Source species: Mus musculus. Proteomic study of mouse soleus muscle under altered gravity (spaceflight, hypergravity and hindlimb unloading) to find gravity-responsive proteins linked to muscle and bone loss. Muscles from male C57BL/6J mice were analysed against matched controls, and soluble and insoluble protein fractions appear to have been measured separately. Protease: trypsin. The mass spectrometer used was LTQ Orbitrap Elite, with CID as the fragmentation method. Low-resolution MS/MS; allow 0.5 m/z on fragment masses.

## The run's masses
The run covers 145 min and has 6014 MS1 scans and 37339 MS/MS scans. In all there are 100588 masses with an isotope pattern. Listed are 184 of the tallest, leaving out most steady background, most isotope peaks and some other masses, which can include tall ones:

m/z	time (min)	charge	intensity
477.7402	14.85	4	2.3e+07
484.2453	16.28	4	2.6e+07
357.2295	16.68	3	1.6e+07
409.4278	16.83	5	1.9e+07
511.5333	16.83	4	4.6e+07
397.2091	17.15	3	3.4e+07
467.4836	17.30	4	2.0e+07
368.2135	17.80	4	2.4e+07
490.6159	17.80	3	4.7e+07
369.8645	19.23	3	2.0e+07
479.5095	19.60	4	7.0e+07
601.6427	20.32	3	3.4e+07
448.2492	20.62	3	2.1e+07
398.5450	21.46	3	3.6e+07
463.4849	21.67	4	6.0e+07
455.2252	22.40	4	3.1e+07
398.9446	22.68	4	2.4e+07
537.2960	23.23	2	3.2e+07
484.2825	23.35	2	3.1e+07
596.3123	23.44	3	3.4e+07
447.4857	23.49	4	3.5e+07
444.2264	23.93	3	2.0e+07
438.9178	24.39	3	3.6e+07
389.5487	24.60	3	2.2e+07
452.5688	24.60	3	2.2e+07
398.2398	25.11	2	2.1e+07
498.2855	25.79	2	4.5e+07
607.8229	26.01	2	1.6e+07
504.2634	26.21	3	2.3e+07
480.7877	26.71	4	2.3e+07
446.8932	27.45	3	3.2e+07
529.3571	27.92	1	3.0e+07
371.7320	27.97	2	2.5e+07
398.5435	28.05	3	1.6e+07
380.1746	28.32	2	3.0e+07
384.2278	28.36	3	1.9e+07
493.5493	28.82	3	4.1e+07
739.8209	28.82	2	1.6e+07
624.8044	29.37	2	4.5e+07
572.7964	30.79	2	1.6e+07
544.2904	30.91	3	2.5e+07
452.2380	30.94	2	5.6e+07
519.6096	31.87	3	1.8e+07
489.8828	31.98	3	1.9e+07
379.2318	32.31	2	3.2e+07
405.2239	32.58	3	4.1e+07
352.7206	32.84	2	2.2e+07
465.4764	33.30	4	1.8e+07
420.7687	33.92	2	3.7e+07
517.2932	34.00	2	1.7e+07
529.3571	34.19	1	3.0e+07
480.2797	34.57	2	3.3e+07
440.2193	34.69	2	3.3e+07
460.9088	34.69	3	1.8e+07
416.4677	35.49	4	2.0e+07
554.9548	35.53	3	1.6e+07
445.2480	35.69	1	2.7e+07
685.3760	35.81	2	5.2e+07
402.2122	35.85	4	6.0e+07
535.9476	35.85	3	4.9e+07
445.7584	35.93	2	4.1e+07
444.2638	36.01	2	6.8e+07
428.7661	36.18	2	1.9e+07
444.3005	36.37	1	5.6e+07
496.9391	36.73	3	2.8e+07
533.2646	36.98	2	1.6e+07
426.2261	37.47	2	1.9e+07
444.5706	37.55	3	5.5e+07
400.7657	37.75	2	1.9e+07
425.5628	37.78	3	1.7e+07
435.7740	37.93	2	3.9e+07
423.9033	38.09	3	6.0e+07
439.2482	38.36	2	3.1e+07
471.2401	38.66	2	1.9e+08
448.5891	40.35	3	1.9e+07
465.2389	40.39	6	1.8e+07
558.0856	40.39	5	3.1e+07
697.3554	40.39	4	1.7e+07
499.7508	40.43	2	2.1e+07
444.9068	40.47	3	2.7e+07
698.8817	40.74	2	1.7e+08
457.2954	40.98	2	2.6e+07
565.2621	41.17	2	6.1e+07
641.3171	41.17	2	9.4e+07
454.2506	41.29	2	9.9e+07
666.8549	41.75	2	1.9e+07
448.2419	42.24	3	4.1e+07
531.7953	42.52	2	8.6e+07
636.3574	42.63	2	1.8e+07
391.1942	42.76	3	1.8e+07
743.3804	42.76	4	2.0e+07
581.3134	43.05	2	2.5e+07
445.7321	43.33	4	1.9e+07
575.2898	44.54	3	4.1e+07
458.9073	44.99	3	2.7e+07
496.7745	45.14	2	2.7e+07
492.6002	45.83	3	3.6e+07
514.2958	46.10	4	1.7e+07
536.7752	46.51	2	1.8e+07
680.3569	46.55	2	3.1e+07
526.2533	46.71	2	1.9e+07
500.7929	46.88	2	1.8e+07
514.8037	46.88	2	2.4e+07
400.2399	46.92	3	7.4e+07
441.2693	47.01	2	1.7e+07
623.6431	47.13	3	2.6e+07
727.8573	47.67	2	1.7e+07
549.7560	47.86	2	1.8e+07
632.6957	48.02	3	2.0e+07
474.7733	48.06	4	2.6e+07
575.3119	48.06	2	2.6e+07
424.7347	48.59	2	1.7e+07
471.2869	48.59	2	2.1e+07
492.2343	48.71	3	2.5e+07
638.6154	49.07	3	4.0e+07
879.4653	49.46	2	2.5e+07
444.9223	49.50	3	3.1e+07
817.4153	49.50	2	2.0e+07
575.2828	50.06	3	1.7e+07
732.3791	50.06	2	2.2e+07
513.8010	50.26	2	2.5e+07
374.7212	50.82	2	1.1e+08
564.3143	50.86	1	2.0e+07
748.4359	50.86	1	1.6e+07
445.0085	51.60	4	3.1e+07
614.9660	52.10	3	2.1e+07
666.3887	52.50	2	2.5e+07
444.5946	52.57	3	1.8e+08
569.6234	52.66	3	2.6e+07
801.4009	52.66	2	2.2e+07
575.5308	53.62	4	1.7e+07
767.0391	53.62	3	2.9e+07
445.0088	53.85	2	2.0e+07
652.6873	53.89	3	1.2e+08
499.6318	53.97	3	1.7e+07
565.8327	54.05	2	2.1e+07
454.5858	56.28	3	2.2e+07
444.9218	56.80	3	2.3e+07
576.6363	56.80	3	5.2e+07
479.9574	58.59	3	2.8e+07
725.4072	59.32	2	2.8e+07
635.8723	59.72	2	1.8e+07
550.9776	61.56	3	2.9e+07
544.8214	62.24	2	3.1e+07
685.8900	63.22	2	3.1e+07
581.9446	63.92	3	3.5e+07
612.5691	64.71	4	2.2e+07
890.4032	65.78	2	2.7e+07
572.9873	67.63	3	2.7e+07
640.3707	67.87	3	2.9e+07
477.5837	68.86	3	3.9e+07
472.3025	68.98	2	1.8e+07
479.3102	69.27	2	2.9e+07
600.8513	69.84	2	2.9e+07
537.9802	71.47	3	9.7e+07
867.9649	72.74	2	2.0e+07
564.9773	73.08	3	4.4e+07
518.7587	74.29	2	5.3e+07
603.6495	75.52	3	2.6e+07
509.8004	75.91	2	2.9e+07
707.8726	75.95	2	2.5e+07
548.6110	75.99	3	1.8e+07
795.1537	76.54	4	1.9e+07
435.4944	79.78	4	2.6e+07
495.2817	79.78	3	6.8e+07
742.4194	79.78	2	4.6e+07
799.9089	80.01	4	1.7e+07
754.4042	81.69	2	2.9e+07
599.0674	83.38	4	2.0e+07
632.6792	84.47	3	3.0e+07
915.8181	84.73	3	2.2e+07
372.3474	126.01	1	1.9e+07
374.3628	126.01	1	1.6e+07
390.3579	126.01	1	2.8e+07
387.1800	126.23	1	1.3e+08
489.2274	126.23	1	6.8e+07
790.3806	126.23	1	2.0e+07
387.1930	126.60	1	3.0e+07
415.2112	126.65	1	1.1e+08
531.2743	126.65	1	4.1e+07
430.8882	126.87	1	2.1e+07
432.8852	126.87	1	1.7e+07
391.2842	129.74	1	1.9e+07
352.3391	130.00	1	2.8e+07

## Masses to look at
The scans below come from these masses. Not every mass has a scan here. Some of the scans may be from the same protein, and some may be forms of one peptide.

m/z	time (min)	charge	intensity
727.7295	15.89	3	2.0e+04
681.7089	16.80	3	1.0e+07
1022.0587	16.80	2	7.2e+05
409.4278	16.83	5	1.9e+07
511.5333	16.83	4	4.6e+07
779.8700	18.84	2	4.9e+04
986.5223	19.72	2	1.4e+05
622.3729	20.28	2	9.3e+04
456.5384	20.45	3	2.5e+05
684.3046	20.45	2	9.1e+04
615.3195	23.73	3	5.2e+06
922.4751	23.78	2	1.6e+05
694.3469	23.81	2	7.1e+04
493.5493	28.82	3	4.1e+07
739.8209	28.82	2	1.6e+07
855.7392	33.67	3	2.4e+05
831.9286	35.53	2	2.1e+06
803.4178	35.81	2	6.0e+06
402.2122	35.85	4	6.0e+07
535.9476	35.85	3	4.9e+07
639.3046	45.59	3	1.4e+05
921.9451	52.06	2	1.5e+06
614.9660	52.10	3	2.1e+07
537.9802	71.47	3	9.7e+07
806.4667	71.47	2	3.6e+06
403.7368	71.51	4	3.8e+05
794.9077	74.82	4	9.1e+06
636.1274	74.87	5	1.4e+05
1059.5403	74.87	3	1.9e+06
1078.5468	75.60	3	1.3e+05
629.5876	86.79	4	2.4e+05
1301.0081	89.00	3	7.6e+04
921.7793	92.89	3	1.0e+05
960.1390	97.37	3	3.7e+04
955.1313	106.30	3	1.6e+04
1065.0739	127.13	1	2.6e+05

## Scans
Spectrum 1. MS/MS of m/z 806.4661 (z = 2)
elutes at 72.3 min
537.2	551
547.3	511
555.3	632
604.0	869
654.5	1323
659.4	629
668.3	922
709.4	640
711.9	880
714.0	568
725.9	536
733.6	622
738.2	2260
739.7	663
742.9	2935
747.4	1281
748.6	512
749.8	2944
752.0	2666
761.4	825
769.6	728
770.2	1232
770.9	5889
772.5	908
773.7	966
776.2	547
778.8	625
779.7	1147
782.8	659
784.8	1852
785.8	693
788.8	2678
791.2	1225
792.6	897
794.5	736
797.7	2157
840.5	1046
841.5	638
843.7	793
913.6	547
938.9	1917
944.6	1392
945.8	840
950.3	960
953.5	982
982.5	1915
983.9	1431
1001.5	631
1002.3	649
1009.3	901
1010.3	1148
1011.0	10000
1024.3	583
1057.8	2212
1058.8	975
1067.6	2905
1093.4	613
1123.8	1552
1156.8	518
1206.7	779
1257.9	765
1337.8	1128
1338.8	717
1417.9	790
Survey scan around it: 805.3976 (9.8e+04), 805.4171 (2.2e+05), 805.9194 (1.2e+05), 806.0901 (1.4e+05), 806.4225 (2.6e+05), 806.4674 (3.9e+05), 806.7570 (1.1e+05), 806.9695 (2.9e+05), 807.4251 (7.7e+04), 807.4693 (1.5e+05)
Ions assigned: 659.4 y6, 772.5 y7 +L, 843.7 y8 +A, 944.6 y9 +T, 1057.8 y10 +L, 1156.8 y11 +V, 1257.9 y12 +T, 1417.9 y13 +C[+57.0215], 709.4 y13++, 738.2 y14++ +G, 555.3 b5, 668.3 b6 +L, 840.5 b8 +TA, 953.5 b9 +L, 1337.8 b13, 537.2 b5-H2O, 1206.7 b12-H2O, 982.5 a10, 797.7 p-H2O++, 841.5 b8 iso1, 945.8 y9 iso1, 1058.8 y10 iso1, 1338.8 b13 iso1
What it could be:
1. HGC[+57.0215]TVLTALGTILKK (99%)
From: Myoglobin (Mb, P04247)

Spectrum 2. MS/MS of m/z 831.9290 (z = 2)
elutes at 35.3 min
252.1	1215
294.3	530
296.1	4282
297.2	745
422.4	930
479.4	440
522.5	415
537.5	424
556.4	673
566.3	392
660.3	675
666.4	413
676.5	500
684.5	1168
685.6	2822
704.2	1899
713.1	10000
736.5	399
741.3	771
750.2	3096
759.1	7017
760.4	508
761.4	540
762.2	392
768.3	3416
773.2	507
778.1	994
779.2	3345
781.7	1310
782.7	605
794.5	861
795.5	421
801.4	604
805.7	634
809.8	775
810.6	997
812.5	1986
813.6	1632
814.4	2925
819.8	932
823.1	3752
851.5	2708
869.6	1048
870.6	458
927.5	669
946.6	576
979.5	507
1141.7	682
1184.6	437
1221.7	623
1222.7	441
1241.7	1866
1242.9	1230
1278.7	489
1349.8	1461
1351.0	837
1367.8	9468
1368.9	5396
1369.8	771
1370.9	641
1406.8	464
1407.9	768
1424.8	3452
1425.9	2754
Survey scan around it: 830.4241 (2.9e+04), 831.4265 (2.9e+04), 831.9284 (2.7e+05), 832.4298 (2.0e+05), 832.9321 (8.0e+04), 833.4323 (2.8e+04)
Ions assigned: no ion series assigned
What it could be: unidentified

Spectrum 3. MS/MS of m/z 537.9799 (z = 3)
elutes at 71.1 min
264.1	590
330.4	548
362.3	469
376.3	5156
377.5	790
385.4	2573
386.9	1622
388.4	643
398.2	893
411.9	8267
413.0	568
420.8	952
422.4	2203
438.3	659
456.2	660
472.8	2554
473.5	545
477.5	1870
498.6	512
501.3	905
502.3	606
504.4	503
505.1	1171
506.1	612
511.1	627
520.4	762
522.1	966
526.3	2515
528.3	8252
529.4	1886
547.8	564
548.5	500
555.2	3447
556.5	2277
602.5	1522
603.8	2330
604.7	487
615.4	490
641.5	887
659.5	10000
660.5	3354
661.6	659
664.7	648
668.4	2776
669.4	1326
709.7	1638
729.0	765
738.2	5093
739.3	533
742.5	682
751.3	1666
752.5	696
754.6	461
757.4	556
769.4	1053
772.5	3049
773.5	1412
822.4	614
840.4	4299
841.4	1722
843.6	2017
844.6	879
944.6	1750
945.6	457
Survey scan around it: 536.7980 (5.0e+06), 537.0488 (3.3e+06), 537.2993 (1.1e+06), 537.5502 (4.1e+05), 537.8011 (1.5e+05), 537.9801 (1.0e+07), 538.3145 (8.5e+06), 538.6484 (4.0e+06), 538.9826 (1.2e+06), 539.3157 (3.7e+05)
Same neutral mass as scan 1, in a different charge state. The peaks in common include scan 1's b6, b8, y6, y7, y8, y9, y13++ and y14++.
Ions assigned: 388.4 y3 +LKK, 501.3 y4 +I, 602.5 y5 +T, 659.5 y6 +G, 330.4 y6++, 772.5 y7 +L, 386.9 y7++, 843.6 y8 +A, 422.4 y8++, 944.6 y9 +T, 472.8 y9++, 709.7 y13++, 738.2 y14++ +G, 456.2 b4, 555.2 b5 +V, 668.4 b6 +L, 769.4 b7 +T, 385.4 b7++, 840.4 b8 +A, 420.8 b8++, 477.5 b9++ +L, 641.5 y6-H2O, 751.3 b7-H2O, 376.3 b7-H2O++, 822.4 b8-H2O, 411.9 b8-H2O++, 660.5 y6 iso1, 752.5 b7-H2O iso1, 773.5 y7 iso1, 841.4 b8 iso1, 844.6 y8 iso1, 945.6 y9 iso1
What it could be:
1. HGC[+57.0215]TVLTALGTILKK (99%)
From: Myoglobin (Mb, P04247)

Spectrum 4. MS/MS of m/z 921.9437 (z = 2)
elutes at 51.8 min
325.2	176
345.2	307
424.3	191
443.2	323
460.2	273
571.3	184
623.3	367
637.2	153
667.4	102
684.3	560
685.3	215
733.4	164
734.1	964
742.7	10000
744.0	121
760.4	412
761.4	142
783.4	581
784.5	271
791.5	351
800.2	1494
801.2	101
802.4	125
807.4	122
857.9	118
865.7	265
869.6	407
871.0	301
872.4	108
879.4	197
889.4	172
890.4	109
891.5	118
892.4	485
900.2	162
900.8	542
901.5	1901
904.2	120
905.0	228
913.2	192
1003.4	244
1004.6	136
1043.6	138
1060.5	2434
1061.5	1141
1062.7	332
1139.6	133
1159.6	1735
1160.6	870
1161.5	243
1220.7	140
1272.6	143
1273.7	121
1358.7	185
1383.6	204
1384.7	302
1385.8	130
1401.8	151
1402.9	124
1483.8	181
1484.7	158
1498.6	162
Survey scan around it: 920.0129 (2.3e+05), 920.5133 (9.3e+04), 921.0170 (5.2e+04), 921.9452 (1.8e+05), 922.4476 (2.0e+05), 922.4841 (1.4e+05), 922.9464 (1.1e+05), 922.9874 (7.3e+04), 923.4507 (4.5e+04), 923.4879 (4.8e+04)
Ions assigned: 345.2 y3 +VAR, 460.2 y4 +D, 623.3 y5 +Y, 760.4 y6 +H, 889.4 y7 +E, 1003.4 y8 +N, 1060.5 y9 +G, 1159.6 y10 +V, 742.7 y13++ +PNI, 800.2 y14++ +D, 684.3 b6, 783.4 b7 +V, 1383.6 b12, 1498.6 b13 +D, 443.2 y4-NH3, 685.3 b6 iso1, 761.4 y6 iso1, 784.5 b7 iso1, 890.4 y7 iso1, 1004.6 y8 iso1, 1061.5 y9 iso1, 1160.6 y10 iso1
What it could be:
1. IMDPNIVGNEHYDVAR (99%)
From: ATP synthase F(1) complex catalytic subunit beta, mitochondrial (Atp5f1b, P56480)

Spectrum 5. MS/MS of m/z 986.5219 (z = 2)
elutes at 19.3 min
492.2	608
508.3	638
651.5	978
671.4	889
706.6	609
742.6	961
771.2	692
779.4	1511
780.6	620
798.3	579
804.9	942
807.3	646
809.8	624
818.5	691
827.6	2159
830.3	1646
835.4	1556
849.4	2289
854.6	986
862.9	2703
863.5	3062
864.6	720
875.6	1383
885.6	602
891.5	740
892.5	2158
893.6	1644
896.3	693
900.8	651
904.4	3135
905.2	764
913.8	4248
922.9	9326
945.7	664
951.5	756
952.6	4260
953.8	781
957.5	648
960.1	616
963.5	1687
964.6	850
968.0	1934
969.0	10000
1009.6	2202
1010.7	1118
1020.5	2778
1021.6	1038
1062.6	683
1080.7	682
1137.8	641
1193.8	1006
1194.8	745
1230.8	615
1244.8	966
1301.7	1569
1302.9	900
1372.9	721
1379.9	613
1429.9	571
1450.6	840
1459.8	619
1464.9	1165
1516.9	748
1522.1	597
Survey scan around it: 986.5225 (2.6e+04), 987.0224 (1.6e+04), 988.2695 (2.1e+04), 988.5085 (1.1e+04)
Ions assigned: 671.4 y6, 742.6 y7 +A, 952.6 y9 +PL, 1080.7 y10 +Q, 1193.8 y11 +I, 1450.6 y13 +AE[+57.0215], 922.9 y17++, 779.4 b7, 892.5 b8 +I, 1020.5 b9 +Q, 1230.8 b11 +PL, 1301.7 b12 +A, 651.5 b12++, 1429.9 b13 +Q, 1516.9 b14 +S, 827.6 b15++ +H, 1062.6 y10-H2O, 913.8 b17++ or y17-H2O++, 953.8 y9 iso1, 1021.6 b9 iso1, 1194.8 y11 iso1, 1302.9 b12 iso1
What it could be:
1. KGQHAAE[+57.0215]IQPLAQSHATK (45%)
2. KGQH[+57.0215]AAEIQPLAQSHATK (25%)
3. something else (30%)
From: Myoglobin (Mb, P04247), if the peptide is right

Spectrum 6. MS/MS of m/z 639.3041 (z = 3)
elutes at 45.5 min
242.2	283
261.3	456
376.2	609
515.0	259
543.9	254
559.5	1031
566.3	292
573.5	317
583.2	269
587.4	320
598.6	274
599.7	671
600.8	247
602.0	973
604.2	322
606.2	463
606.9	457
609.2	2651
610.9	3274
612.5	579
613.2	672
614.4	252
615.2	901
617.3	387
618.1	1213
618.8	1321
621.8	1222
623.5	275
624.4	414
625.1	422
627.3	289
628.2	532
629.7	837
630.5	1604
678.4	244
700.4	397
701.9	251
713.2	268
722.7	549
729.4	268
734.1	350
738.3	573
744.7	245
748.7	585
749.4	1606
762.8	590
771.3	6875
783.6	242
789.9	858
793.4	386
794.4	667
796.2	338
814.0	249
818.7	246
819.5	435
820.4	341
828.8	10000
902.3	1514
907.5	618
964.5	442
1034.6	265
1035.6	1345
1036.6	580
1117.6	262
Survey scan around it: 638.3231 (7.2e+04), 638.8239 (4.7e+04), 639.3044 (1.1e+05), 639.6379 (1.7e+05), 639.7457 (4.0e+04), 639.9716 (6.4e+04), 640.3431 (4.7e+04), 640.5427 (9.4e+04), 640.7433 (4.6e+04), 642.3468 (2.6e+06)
Ions assigned: 1117.6 y9, 559.5 y9++, 609.2 y10++ +V, 771.3 y13++ +PNI, 828.8 y14++ +D, 902.3 y15++ +M[+15.9949], 602.0 y15+++, 261.3 b2 +IM[+15.9949], 376.2 b3 +D, 587.4 b5 +PN, 700.4 b6 +I
What it could be:
1. IM[+15.9949]DPNIVGNEH[+57.0215]YDVAR (45%)
2. IM[+15.9949]DPNIVGNE[+57.0215]HYDVAR (15%)
3. IM[+15.9949]DPNIVGNEHYD[+57.0215]VAR (10%)
4. something else (30%)
From: ATP synthase F(1) complex catalytic subunit beta, mitochondrial (Atp5f1b, P56480), if the peptide is right

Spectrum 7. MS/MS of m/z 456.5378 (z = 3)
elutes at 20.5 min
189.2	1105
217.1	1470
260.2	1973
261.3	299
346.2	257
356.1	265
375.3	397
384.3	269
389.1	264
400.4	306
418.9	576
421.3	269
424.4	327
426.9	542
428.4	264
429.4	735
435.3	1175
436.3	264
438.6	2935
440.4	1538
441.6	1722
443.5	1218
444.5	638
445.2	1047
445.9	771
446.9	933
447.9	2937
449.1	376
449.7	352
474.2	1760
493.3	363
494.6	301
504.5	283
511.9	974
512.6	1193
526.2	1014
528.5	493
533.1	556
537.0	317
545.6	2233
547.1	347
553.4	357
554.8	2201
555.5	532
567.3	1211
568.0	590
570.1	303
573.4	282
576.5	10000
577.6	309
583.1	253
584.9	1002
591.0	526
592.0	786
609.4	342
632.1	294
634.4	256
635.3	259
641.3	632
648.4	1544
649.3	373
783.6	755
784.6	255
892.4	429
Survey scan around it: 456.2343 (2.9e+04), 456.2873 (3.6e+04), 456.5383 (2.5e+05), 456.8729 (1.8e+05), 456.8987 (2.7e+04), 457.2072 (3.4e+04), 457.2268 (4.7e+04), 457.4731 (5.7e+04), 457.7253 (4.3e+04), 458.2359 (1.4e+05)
Ions assigned: 260.2 y2 +LK, 375.3 y3 +D, 648.4 y6 +GSE, 511.9 y9++ +DMK, 576.5 y10++ +E, 217.1 b2 +SE, 346.2 b3 +E, 554.8 b10++, 445.2 y8-H2O++, 567.3 y10-H2O++, 545.6 b10-H2O++, 189.2 a2, 649.3 y6 iso1
What it could be:
1. SEEDMKGSEDLK (99%)
From: Myoglobin (Mb, P04247)

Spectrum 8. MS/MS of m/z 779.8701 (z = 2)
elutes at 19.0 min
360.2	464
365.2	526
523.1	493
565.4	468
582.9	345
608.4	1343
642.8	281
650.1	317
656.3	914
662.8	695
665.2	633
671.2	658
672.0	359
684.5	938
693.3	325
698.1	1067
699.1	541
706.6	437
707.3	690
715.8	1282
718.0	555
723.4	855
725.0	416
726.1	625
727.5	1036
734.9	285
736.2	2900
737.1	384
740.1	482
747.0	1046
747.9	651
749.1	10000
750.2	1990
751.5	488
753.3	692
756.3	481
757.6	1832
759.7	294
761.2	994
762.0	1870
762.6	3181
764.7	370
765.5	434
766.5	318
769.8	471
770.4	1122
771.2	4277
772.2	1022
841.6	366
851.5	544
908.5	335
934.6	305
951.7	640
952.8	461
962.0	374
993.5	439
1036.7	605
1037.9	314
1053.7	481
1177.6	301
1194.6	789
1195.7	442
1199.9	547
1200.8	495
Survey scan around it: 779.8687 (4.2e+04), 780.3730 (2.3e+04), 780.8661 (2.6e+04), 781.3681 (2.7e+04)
Ions assigned: 365.2 y3 +FAK, 608.4 y6 +GAD, 723.4 y7 +D, 851.5 y8 +K, 1036.7 y9 +K[+57.0215], 360.2 b3 +C[+57.0215]AQ, 951.7 b7, 1194.6 b10 +GAD, 934.6 b7-NH3, 1177.6 b10-NH3, 771.2 p-H2O++, 952.8 b7 iso1, 1037.9 y9 iso1, 1195.7 b10 iso1
What it could be:
1. C[+57.0215]AQYK[+57.0215]KDGADFAK (35%)
2. C[+57.0215]AQYKK[+57.0215]DGADFAK (35%)
3. something else (30%)
From: Fructose-bisphosphate aldolase A (Aldoa, P05064) (or a close relative), if the peptide is right

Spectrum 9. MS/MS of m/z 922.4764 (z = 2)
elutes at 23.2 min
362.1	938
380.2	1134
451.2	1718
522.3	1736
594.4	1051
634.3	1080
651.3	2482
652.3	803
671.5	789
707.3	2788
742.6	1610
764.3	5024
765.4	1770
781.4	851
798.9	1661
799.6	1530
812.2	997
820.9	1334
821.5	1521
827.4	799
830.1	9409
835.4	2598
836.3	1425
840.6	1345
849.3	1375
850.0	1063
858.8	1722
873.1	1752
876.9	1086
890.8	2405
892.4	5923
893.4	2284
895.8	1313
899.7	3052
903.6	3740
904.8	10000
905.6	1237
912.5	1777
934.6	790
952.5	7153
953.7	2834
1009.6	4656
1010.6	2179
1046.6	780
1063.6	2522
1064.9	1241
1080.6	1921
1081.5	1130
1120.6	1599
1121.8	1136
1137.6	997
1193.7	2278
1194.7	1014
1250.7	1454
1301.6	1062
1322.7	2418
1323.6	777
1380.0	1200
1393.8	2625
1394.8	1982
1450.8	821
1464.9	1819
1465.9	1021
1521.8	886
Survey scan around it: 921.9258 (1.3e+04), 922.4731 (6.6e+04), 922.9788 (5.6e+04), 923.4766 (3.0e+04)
Ions assigned: 671.5 y6, 952.5 y9 +PLA, 1080.6 y10 +Q, 1193.7 y11 +I, 1322.7 y12 +E, 1393.8 y13 +A, 1464.9 y14 +A, 830.1 y15++ +H[+57.0215], 380.2 b3 +GQH[+57.0215], 451.2 b4 +A, 522.3 b5 +A, 651.3 b6 +E, 764.3 b7 +I, 892.4 b8 +Q, 1301.6 b12, 934.6 y9-H2O, 1063.6 y10-NH3, 362.1 b3-H2O, 634.3 b6-NH3, 652.3 b6 iso1, 765.4 b7 iso1, 893.4 b8 iso1, 953.7 y9 iso1, 1081.5 y10 iso1, 1194.7 y11 iso1, 1323.6 y12 iso1, 1394.8 y13 iso1, 1465.9 y14 iso1
What it could be:
1. GQH[+57.0215]AAEIQPLAQSHATK (75%)
2. something else (25%)
From: Myoglobin (Mb, P04247), if the peptide is right

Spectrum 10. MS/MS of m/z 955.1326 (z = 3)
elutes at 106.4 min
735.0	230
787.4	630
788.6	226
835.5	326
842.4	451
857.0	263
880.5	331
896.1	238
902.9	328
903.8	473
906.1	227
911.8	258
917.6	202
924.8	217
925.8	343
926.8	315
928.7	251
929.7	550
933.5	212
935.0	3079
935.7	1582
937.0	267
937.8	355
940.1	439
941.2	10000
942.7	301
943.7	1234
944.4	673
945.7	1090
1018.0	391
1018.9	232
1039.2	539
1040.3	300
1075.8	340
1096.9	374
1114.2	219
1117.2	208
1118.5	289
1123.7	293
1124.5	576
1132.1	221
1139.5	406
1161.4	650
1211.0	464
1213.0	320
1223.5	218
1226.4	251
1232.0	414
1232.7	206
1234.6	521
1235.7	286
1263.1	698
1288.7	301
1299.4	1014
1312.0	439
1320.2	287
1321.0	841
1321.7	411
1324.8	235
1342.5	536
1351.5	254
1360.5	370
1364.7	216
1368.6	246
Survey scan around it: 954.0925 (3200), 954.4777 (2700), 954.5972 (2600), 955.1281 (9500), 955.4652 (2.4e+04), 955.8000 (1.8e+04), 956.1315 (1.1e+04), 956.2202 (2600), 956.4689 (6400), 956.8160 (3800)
Ions assigned: no ion series assigned
What it could be: no confident match

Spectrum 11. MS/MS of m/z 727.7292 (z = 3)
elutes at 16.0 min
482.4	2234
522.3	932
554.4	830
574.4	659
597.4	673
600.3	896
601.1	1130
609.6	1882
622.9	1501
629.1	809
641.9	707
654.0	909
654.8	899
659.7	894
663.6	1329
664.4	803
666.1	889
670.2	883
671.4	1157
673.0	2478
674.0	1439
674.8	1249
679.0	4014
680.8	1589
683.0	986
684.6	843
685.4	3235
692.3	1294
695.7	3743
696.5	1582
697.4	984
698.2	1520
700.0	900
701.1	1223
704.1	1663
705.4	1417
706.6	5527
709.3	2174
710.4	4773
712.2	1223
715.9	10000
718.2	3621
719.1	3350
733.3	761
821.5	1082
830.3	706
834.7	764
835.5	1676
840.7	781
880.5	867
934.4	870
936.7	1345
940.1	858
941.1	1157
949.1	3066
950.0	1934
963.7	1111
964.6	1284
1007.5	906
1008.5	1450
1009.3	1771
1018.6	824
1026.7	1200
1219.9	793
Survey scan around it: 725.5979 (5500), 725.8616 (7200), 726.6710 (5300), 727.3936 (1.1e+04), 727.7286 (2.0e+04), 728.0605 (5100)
Ions assigned: 936.7 y8, 1007.5 y9 +A, 609.6 y11++ +PL, 830.3 y15++, 934.4 y17++ +HA, 1026.7 y19++ +GQ, 522.3 b5, 835.5 b8 +AEI, 963.7 b9 +Q, 482.4 b9++, 622.9 b12++ +PLA, 834.7 b16++, 949.1 b18++ +TK, 705.4 b7-NH3
What it could be:
1. KGQHAAEIQPLAQSHATKHK as its M+1 isotope (60%)
2. something else (40%)
From: Myoglobin (Mb, P04247), if the peptide is right

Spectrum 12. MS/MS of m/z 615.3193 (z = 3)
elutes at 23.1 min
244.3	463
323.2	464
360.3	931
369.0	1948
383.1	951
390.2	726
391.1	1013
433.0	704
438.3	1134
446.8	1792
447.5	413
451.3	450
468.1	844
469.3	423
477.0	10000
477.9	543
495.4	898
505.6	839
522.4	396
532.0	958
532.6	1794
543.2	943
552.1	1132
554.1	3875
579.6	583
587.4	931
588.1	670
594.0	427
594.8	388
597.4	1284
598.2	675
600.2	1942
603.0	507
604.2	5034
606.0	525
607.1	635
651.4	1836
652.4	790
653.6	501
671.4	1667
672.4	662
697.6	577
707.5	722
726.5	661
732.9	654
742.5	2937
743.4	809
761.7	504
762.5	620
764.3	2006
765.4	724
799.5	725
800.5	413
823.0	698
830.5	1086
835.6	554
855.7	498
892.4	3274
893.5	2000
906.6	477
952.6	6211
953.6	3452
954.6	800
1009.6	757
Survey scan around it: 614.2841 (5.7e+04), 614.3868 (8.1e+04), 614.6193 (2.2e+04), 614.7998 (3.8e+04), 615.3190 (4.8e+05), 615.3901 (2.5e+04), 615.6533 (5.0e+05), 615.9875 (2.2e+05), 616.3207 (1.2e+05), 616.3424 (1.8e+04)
Ions assigned: 543.2 y5, 671.4 y6 +Q, 742.5 y7 +A, 855.7 y8 +L, 952.6 y9 +P, 477.0 y9++, 597.4 y11++ +IQ, 697.6 y13++ +AE, 732.9 y14++ +A, 554.1 y15+++ +H[+57.0215], 451.3 b4, 522.4 b5 +A, 764.3 b7 +EI, 383.1 b7++, 892.4 b8 +Q, 446.8 b8++, 495.4 b9++ +P, 552.1 b10++ +L, 587.4 b11++ +A, 468.1 y9-H2O++, 532.0 y10-H2O++, 651.4 b6 or b12++, 672.4 y6 iso1, 743.4 y7 iso1, 765.4 b7 iso1, 893.5 b8 iso1, 953.6 y9 iso1
What it could be:
1. GQH[+57.0215]AAEIQPLAQSHATK (40%)
2. [+57.0215]-GQHAAEIQPLAQSHATK (30%)
3. something else (30%)
From: Myoglobin (Mb, P04247), if the peptide is right

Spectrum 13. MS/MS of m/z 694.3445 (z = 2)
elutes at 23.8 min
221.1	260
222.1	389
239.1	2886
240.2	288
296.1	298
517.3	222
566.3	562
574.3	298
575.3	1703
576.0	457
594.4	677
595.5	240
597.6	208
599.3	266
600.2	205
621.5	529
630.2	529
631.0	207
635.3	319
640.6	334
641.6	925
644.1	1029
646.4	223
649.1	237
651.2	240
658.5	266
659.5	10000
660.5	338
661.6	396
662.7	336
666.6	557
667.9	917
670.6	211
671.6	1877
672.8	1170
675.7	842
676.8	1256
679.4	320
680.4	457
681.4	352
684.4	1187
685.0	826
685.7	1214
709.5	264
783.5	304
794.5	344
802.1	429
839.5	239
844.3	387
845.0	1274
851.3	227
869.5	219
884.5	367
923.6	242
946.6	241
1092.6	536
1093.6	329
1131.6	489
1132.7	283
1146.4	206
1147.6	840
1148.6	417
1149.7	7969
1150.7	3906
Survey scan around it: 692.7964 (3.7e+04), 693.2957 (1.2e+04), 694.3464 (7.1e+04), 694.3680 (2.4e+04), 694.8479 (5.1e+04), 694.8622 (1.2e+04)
Ions assigned: 594.4 y4, 709.5 y5 +D, 923.6 y7 +TL, 1149.7 y9 +PE, 575.3 y9++, 644.1 y10++ +H, 239.1 b2 +TH, 566.3 b5 +PET, 679.4 b6 +L, 794.5 b7 +D, 1131.6 y9-H2O, 221.1 b2-H2O, 685.7 p-H2O++, 595.5 y4 iso1, 1150.7 y9 iso1
What it could be:
1. THPETLDK[+57.0215]FDK (55%)
2. THPETLDKFD[+57.0215]K (15%)
3. something else (30%)
From: Myoglobin (Mb, P04247), if the peptide is right

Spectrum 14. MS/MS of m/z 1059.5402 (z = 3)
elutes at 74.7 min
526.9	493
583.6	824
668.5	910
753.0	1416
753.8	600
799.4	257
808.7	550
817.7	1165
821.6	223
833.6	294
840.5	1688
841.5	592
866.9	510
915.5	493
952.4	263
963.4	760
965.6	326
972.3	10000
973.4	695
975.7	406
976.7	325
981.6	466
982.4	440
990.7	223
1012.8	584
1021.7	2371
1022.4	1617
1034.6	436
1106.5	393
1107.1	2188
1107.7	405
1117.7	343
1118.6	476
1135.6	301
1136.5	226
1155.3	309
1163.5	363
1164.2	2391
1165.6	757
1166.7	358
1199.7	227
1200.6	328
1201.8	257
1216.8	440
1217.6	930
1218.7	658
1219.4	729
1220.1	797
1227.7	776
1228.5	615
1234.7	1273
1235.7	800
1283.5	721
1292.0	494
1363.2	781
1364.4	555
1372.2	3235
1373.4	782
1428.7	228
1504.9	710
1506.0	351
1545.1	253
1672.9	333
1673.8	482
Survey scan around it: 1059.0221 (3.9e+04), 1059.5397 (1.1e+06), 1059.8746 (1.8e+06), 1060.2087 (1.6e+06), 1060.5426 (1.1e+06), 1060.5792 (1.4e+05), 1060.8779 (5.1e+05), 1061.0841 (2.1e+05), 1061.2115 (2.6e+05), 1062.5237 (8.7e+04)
Ions assigned: 668.5 y5, 840.5 y7 +GD, 526.9 y9++ +PD, 1165.6 y10 +L, 583.6 y10++, 1504.9 y13 +PEI, 753.0 y13++, 817.7 y14++ +E, 866.9 y15++ +V, 972.3 y17++ +PI, 1021.7 y18++ +V, 1107.1 y20++ +GI, 1227.7 y22++ +QN, 1292.0 y23++ +Q, 965.6 b8, 1022.4 b9 +G, 1135.6 b10 +I, 1234.7 b11 +V, 1672.9 b15, 1034.6 y9-H2O, 1117.7 b10-H2O, 1118.6 b10-NH3, 1217.6 b11-NH3, 841.5 y7 iso1, 1136.5 b10 iso1, 1166.7 y10 iso1, 1235.7 b11 iso1, 1506.0 y13 iso1
What it could be:
1. YASIC[+57.0215]QQNGIVPIVEPEILPDGDHDLKR (99%)
From: Fructose-bisphosphate aldolase A (Aldoa, P05064) (or a close relative)

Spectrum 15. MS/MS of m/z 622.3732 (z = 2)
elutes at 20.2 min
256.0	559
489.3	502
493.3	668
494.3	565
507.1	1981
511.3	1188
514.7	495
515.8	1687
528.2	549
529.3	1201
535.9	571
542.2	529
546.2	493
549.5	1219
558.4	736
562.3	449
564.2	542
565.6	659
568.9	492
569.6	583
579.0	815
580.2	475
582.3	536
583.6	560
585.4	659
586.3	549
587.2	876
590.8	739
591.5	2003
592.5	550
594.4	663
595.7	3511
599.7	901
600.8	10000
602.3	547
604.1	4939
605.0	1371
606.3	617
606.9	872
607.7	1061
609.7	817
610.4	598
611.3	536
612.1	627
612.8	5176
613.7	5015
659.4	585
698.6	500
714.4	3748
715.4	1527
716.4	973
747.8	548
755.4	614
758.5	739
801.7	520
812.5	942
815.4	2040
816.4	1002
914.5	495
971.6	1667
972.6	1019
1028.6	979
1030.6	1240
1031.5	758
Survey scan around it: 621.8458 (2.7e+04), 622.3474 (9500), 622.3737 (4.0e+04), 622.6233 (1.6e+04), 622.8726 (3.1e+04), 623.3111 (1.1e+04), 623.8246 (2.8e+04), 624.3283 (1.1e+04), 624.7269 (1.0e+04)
Ions assigned: no ion series assigned
What it could be: no reliable match

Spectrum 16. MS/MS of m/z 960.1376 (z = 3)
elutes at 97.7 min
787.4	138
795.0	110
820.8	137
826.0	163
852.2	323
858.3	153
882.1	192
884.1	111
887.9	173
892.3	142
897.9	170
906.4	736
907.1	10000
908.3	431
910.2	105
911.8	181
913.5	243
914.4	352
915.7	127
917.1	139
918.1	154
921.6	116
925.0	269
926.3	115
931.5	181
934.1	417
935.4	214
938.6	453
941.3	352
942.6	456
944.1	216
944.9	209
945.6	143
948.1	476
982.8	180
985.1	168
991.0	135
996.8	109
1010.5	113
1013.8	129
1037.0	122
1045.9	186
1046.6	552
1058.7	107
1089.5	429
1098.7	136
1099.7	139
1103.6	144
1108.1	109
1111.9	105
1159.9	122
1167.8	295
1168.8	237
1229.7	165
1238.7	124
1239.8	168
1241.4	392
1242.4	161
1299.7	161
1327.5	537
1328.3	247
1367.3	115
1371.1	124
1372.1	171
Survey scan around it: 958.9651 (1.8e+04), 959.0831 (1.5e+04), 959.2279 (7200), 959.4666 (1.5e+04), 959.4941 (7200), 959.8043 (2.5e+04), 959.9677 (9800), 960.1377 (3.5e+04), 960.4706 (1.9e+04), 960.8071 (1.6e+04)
Ions assigned: 852.2 b17++, 907.1 b18-H2O++
What it could be:
1. HSGDFGADAQGAMSK[+58.0055]ALELFRNDIAAK (30%)
2. something else (70%)
From: Myoglobin (Mb, P04247), if the peptide is right

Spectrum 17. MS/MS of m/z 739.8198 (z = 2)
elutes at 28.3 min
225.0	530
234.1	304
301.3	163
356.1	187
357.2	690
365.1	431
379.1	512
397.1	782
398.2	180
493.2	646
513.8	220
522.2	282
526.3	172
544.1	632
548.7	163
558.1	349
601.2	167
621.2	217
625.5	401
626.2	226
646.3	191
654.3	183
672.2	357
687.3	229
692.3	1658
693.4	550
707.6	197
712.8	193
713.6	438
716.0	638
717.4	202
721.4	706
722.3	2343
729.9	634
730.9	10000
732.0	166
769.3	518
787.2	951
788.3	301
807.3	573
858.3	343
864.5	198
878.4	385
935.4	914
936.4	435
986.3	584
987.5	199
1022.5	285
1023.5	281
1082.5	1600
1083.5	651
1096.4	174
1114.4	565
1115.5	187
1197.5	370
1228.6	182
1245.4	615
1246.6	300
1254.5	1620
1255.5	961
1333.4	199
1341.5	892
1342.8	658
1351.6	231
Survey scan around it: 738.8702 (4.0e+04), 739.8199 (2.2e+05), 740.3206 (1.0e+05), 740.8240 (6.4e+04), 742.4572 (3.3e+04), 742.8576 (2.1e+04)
Ions assigned: 234.1 y2 +SK, 365.1 y3 +M, 493.2 y5 +GA, 621.2 y6 +Q, 692.3 y7 +A, 807.3 y8 +D, 878.4 y9 +A, 935.4 y10 +G, 1082.5 y11 +F, 1197.5 y12 +D, 1254.5 y13 +G, 1341.5 y14 +S, 225.0 b2 +HS, 397.1 b4 +GD, 544.1 b5 +F, 601.2 b6 +G, 672.2 b7 +A, 787.2 b8 +D, 858.3 b9 +A, 986.3 b10 +Q, 1114.4 b12 +GA, 1245.4 b13 +M, 379.1 b4-H2O, 769.3 b8-H2O, 1096.4 b12-H2O, 730.9 p-H2O++, 398.2 b4 iso1, 693.4 y7 iso1, 788.3 b8 iso1, 936.4 y10 iso1, 987.5 b10 iso1, 1083.5 y11 iso1, 1115.5 b12 iso1, 1246.6 b13 iso1, 1255.5 y13 iso1
What it could be:
1. HSGDFGADAQGAMSK (99%)
From: Myoglobin (Mb, P04247)

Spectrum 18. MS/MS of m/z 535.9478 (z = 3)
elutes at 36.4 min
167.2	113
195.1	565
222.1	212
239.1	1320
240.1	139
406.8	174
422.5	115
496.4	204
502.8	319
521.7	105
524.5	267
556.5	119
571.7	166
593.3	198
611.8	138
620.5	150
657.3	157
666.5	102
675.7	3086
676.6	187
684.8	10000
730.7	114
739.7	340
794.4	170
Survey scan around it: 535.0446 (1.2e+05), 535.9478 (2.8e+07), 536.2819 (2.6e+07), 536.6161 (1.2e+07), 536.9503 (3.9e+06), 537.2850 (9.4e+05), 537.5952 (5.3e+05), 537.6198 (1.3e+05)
Ions assigned: 684.8 y11++, 239.1 b2 +TH, 675.7 y11-H2O++, 496.4 y12-H2O+++
What it could be:
1. THPETLDKFDKFK (99%)
From: Myoglobin (Mb, P04247)

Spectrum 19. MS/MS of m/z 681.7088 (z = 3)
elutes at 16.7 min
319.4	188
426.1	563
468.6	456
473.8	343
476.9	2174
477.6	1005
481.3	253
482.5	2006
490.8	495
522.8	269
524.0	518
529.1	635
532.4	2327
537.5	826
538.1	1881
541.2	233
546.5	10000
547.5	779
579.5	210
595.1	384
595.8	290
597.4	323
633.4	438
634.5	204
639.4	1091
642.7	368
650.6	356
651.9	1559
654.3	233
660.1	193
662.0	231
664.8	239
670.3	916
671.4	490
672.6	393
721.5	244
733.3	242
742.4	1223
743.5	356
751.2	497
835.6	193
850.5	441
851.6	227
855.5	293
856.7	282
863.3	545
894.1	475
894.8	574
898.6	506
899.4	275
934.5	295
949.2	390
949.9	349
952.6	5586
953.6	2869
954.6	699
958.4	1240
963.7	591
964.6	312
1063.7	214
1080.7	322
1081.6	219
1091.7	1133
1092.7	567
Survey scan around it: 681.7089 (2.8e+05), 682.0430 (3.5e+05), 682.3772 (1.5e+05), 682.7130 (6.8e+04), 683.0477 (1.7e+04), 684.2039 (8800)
Ions assigned: 319.4 y3 +ATK, 742.4 y7, 855.5 y8 +L, 952.6 y9 +P, 476.9 y9++, 1080.7 y10 +Q, 597.4 y11++ +I, 662.0 y12++ +E, 894.1 y17++, 958.4 y18++ +K, 639.4 y18+++, 579.5 b5, 650.6 b6 +A, 721.5 b7 +A, 850.5 b8 +E, 963.7 b9 +I, 482.5 b9++, 1091.7 b10 +Q, 546.5 b10++, 595.1 b11++ +P, 898.6 b17++, 537.5 b10-H2O++, 743.5 y7 iso1, 851.6 b8 iso1, 953.6 y9 iso1, 964.6 b9 iso1, 1081.6 y10 iso1, 1092.7 b10 iso1
What it could be:
1. KKGQHAAEIQPLAQSHATK (99%)
From: Myoglobin (Mb, P04247)

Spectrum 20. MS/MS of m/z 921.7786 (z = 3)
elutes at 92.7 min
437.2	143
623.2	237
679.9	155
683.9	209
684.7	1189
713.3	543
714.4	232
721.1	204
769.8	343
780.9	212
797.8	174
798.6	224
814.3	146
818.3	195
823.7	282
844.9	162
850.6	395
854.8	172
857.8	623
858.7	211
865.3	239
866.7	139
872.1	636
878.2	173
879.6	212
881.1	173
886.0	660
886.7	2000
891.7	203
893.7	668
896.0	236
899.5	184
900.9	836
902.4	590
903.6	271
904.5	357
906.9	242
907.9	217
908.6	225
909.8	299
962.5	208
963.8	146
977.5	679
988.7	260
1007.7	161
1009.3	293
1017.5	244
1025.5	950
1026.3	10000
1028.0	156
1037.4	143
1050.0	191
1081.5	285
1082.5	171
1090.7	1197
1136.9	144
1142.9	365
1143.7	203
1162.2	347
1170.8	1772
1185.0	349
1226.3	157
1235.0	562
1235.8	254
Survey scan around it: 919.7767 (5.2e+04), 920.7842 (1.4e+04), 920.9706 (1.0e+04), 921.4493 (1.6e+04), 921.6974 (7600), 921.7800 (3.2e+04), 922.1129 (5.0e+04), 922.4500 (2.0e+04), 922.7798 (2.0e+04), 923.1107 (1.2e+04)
Ions assigned: 908.6 y8, 893.7 y16++, 977.5 y18++ +PA, 1026.3 y19++ +P, 684.7 y19+++, 1090.7 y20++ +E, 1170.8 y21++ +C[+57.0215], 1235.0 y22++ +E, 713.3 b5, 714.4 b5 iso1
What it could be:
1. FFEC[+57.0215]EPPAASWAVQ[+0.9840]PHFGLPTAFR (70%)
2. something else (30%)
From: Xaa-Arg dipeptidase (Pm20d2, A3KG59), if the peptide is right

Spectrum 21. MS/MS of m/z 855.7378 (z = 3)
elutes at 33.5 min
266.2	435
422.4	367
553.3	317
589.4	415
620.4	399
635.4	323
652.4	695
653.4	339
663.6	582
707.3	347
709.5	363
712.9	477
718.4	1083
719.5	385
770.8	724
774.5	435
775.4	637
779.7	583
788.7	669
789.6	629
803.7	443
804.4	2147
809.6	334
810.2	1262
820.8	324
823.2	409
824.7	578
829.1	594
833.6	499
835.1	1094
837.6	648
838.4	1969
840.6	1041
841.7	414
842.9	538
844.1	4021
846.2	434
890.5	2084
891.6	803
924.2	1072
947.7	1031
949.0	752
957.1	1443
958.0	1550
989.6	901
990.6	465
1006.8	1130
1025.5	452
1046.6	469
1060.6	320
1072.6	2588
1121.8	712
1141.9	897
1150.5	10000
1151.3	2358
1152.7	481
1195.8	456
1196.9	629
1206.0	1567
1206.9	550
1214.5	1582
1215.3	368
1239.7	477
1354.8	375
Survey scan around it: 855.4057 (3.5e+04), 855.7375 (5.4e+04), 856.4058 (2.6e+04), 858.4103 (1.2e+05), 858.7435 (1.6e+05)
Ions assigned: 589.4 y5, 718.4 y6 +E, 833.6 y7 +D, 890.5 y8 +G, 989.6 y9 +V, 1152.7 y10 +Y, 1239.7 y11 +S, 620.4 y11++, 1354.8 y12 +D, 835.1 y14++ +QK[+58.0055], 1072.6 y19++, 1150.5 y21++ +GV, 1214.5 y22++ +Q, 810.2 y22+++, 266.2 b2 +HQ, 553.3 b5 +GVM, 652.4 b6 +V, 709.5 b7 +G, 840.6 b8 +M, 1025.5 b10 +GQ, 838.4 b15++, 635.4 b6-NH3, 653.4 b6 iso1, 719.5 y6 iso1, 841.7 b8 iso1, 891.6 y8 iso1, 990.6 y9 iso1
What it could be:
1. HQGVMVGMGQK[+58.0055]DSYVGDEAQSKR (75%)
2. something else (25%)
From: Actin, alpha skeletal muscle (Acta1, P68134) (or a close relative), if the peptide is right

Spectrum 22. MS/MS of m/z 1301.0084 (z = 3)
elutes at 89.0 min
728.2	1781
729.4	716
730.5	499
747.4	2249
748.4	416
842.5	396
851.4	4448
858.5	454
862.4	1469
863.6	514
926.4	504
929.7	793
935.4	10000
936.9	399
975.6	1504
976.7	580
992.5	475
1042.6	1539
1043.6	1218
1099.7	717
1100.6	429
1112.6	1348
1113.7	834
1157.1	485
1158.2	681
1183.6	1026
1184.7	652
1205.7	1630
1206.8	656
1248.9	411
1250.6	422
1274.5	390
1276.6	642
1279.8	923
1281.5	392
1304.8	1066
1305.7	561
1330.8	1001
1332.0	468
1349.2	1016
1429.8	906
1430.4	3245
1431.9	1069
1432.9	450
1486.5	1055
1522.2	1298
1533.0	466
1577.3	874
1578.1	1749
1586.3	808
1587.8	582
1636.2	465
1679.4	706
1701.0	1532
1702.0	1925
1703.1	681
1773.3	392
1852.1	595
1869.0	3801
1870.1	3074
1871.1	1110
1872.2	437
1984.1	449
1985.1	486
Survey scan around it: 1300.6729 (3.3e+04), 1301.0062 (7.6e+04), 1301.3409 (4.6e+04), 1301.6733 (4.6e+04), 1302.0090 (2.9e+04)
Ions assigned: 747.4 y7, 862.4 y8 +D, 975.6 y9 +L, 1112.6 y10 +H, 1183.6 y11 +A, 1330.8 y12 +F, 1431.9 y13 +T, 1533.0 y14 +T, 1701.0 y16 +PA, 851.4 y16++, 1869.0 y18 +PA, 935.4 y18++, 1984.1 y19 +D, 992.5 y19++, 1099.7 y21++ +LT, 1157.1 y22++ +D, 1429.8 y27++, 1486.5 y28++ +I, 1522.2 y29++ +A, 1578.1 b30++, 1205.7 y23-H2O++, 842.5 b8-NH3, 748.4 y7 iso1, 976.7 y9 iso1, 1113.7 y10 iso1, 1184.7 y11 iso1, 1332.0 y12 iso1, 1432.9 y13 iso1, 1702.0 y16 iso1, 1870.1 y18 iso1, 1985.1 y19 iso1
What it could be:
1. K[+58.0055]GSITSVQAIYVPADDLTDPAPATTFAHLDATTVLSR (35%)
2. something else (65%)
From: ATP synthase F(1) complex catalytic subunit beta, mitochondrial (Atp5f1b, P56480), if the peptide is right

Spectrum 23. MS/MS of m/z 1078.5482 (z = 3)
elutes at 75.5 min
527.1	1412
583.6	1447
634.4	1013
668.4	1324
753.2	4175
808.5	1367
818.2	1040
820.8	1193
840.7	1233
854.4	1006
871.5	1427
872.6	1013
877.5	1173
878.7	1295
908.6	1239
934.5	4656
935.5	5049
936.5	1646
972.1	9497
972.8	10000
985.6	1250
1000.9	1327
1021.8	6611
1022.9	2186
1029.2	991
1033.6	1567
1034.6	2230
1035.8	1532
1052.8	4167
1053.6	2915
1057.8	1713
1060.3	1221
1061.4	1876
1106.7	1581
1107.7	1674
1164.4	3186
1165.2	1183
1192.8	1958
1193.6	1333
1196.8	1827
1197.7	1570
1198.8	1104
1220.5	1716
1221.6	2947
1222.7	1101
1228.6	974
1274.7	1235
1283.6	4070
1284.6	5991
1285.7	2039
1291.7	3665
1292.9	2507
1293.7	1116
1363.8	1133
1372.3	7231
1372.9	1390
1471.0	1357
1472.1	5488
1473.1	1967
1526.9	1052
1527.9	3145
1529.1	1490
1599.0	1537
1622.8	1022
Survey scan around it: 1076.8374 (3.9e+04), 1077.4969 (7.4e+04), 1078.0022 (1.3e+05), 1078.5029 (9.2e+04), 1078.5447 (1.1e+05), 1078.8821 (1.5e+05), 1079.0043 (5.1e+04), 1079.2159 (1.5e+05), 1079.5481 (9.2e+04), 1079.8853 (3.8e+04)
Ions assigned: 668.4 y5, 840.7 y7 +GD, 1052.8 y9 +PD, 527.1 y9++, 583.6 y10++ +L, 753.2 y13++ +PEI, 972.1 y17++, 1021.8 y18++ +V, 1472.1 y26++, 908.6 b7, 1192.8 b10 +NGI, 1291.7 b11 or y23++
What it could be:
1. [+57.0215]-YASIC[+57.0215]QQNGIVPIVEPEILPDGDHDLKR (35%)
2. something else (65%)
From: Fructose-bisphosphate aldolase A (Aldoa, P05064) (or a close relative), if the peptide is right

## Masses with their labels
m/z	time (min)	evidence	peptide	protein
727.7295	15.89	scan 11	KGQHAAEIQPLAQSHATKHK as its M+1 isotope (uncertain)	Mb, if the peptide is right
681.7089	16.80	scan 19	KKGQHAAEIQPLAQSHATK	Mb
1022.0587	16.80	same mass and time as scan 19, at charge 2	KKGQHAAEIQPLAQSHATK	Mb
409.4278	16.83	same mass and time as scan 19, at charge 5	KKGQHAAEIQPLAQSHATK	Mb
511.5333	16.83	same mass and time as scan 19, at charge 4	KKGQHAAEIQPLAQSHATK	Mb
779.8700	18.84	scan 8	C[+57.0215]AQYK[+57.0215]KDGADFAK (only a guess)	Aldoa (or a close relative), if the peptide is right
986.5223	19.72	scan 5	KGQHAAE[+57.0215]IQPLAQSHATK (only a guess)	Mb, if the peptide is right
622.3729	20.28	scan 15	not assigned	-
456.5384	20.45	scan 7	SEEDMKGSEDLK	Mb
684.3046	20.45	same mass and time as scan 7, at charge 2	SEEDMKGSEDLK	Mb
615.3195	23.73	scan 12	GQH[+57.0215]AAEIQPLAQSHATK (only a guess)	Mb, if the peptide is right
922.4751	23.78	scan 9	GQH[+57.0215]AAEIQPLAQSHATK (uncertain)	Mb, if the peptide is right
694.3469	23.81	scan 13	THPETLDK[+57.0215]FDK (uncertain)	Mb, if the peptide is right
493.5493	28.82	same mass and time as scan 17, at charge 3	HSGDFGADAQGAMSK	Mb
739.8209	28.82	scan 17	HSGDFGADAQGAMSK	Mb
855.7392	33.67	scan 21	HQGVMVGMGQK[+58.0055]DSYVGDEAQSKR (uncertain)	Acta1 (or a close relative), if the peptide is right
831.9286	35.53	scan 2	not assigned	-
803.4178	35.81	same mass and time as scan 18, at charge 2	THPETLDKFDKFK	Mb
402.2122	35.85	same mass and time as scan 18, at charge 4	THPETLDKFDKFK	Mb
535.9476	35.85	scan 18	THPETLDKFDKFK	Mb
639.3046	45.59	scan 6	IM[+15.9949]DPNIVGNEH[+57.0215]YDVAR (only a guess)	Atp5f1b, if the peptide is right
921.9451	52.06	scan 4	IMDPNIVGNEHYDVAR	Atp5f1b
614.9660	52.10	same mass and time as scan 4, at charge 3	IMDPNIVGNEHYDVAR	Atp5f1b
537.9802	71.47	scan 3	HGC[+57.0215]TVLTALGTILKK	Mb
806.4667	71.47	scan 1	HGC[+57.0215]TVLTALGTILKK	Mb
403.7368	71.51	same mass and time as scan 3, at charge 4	HGC[+57.0215]TVLTALGTILKK	Mb
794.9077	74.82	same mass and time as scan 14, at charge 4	YASIC[+57.0215]QQNGIVPIVEPEILPDGDHDLKR	Aldoa (or a close relative)
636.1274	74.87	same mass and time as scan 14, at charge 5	YASIC[+57.0215]QQNGIVPIVEPEILPDGDHDLKR	Aldoa (or a close relative)
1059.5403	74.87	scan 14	YASIC[+57.0215]QQNGIVPIVEPEILPDGDHDLKR	Aldoa (or a close relative)
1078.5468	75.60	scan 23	[+57.0215]-YASIC[+57.0215]QQNGIVPIVEPEILPDGDHDLKR (only a guess)	Aldoa (or a close relative), if the peptide is right
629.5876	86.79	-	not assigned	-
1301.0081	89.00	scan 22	K[+58.0055]GSITSVQAIYVPADDLTDPAPATTFAHLDATTVLSR (only a guess)	Atp5f1b, if the peptide is right
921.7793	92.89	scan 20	FFEC[+57.0215]EPPAASWAVQ[+0.9840]PHFGLPTAFR (uncertain)	Pm20d2, if the peptide is right
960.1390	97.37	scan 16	HSGDFGADAQGAMSK[+58.0055]ALELFRNDIAAK (only a guess)	Mb, if the peptide is right
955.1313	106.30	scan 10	not assigned	-
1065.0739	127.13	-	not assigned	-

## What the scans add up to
- Scans 1, 3, 7, 17, 18 and 19: 5 peptides of Myoglobin (Mb, P04247). These scans cover residues 36-48, 52-63, 65-97 and 120-134 of its 154 residues. Scans 5, 9, 11, 12, 13 and 16 may belong here too.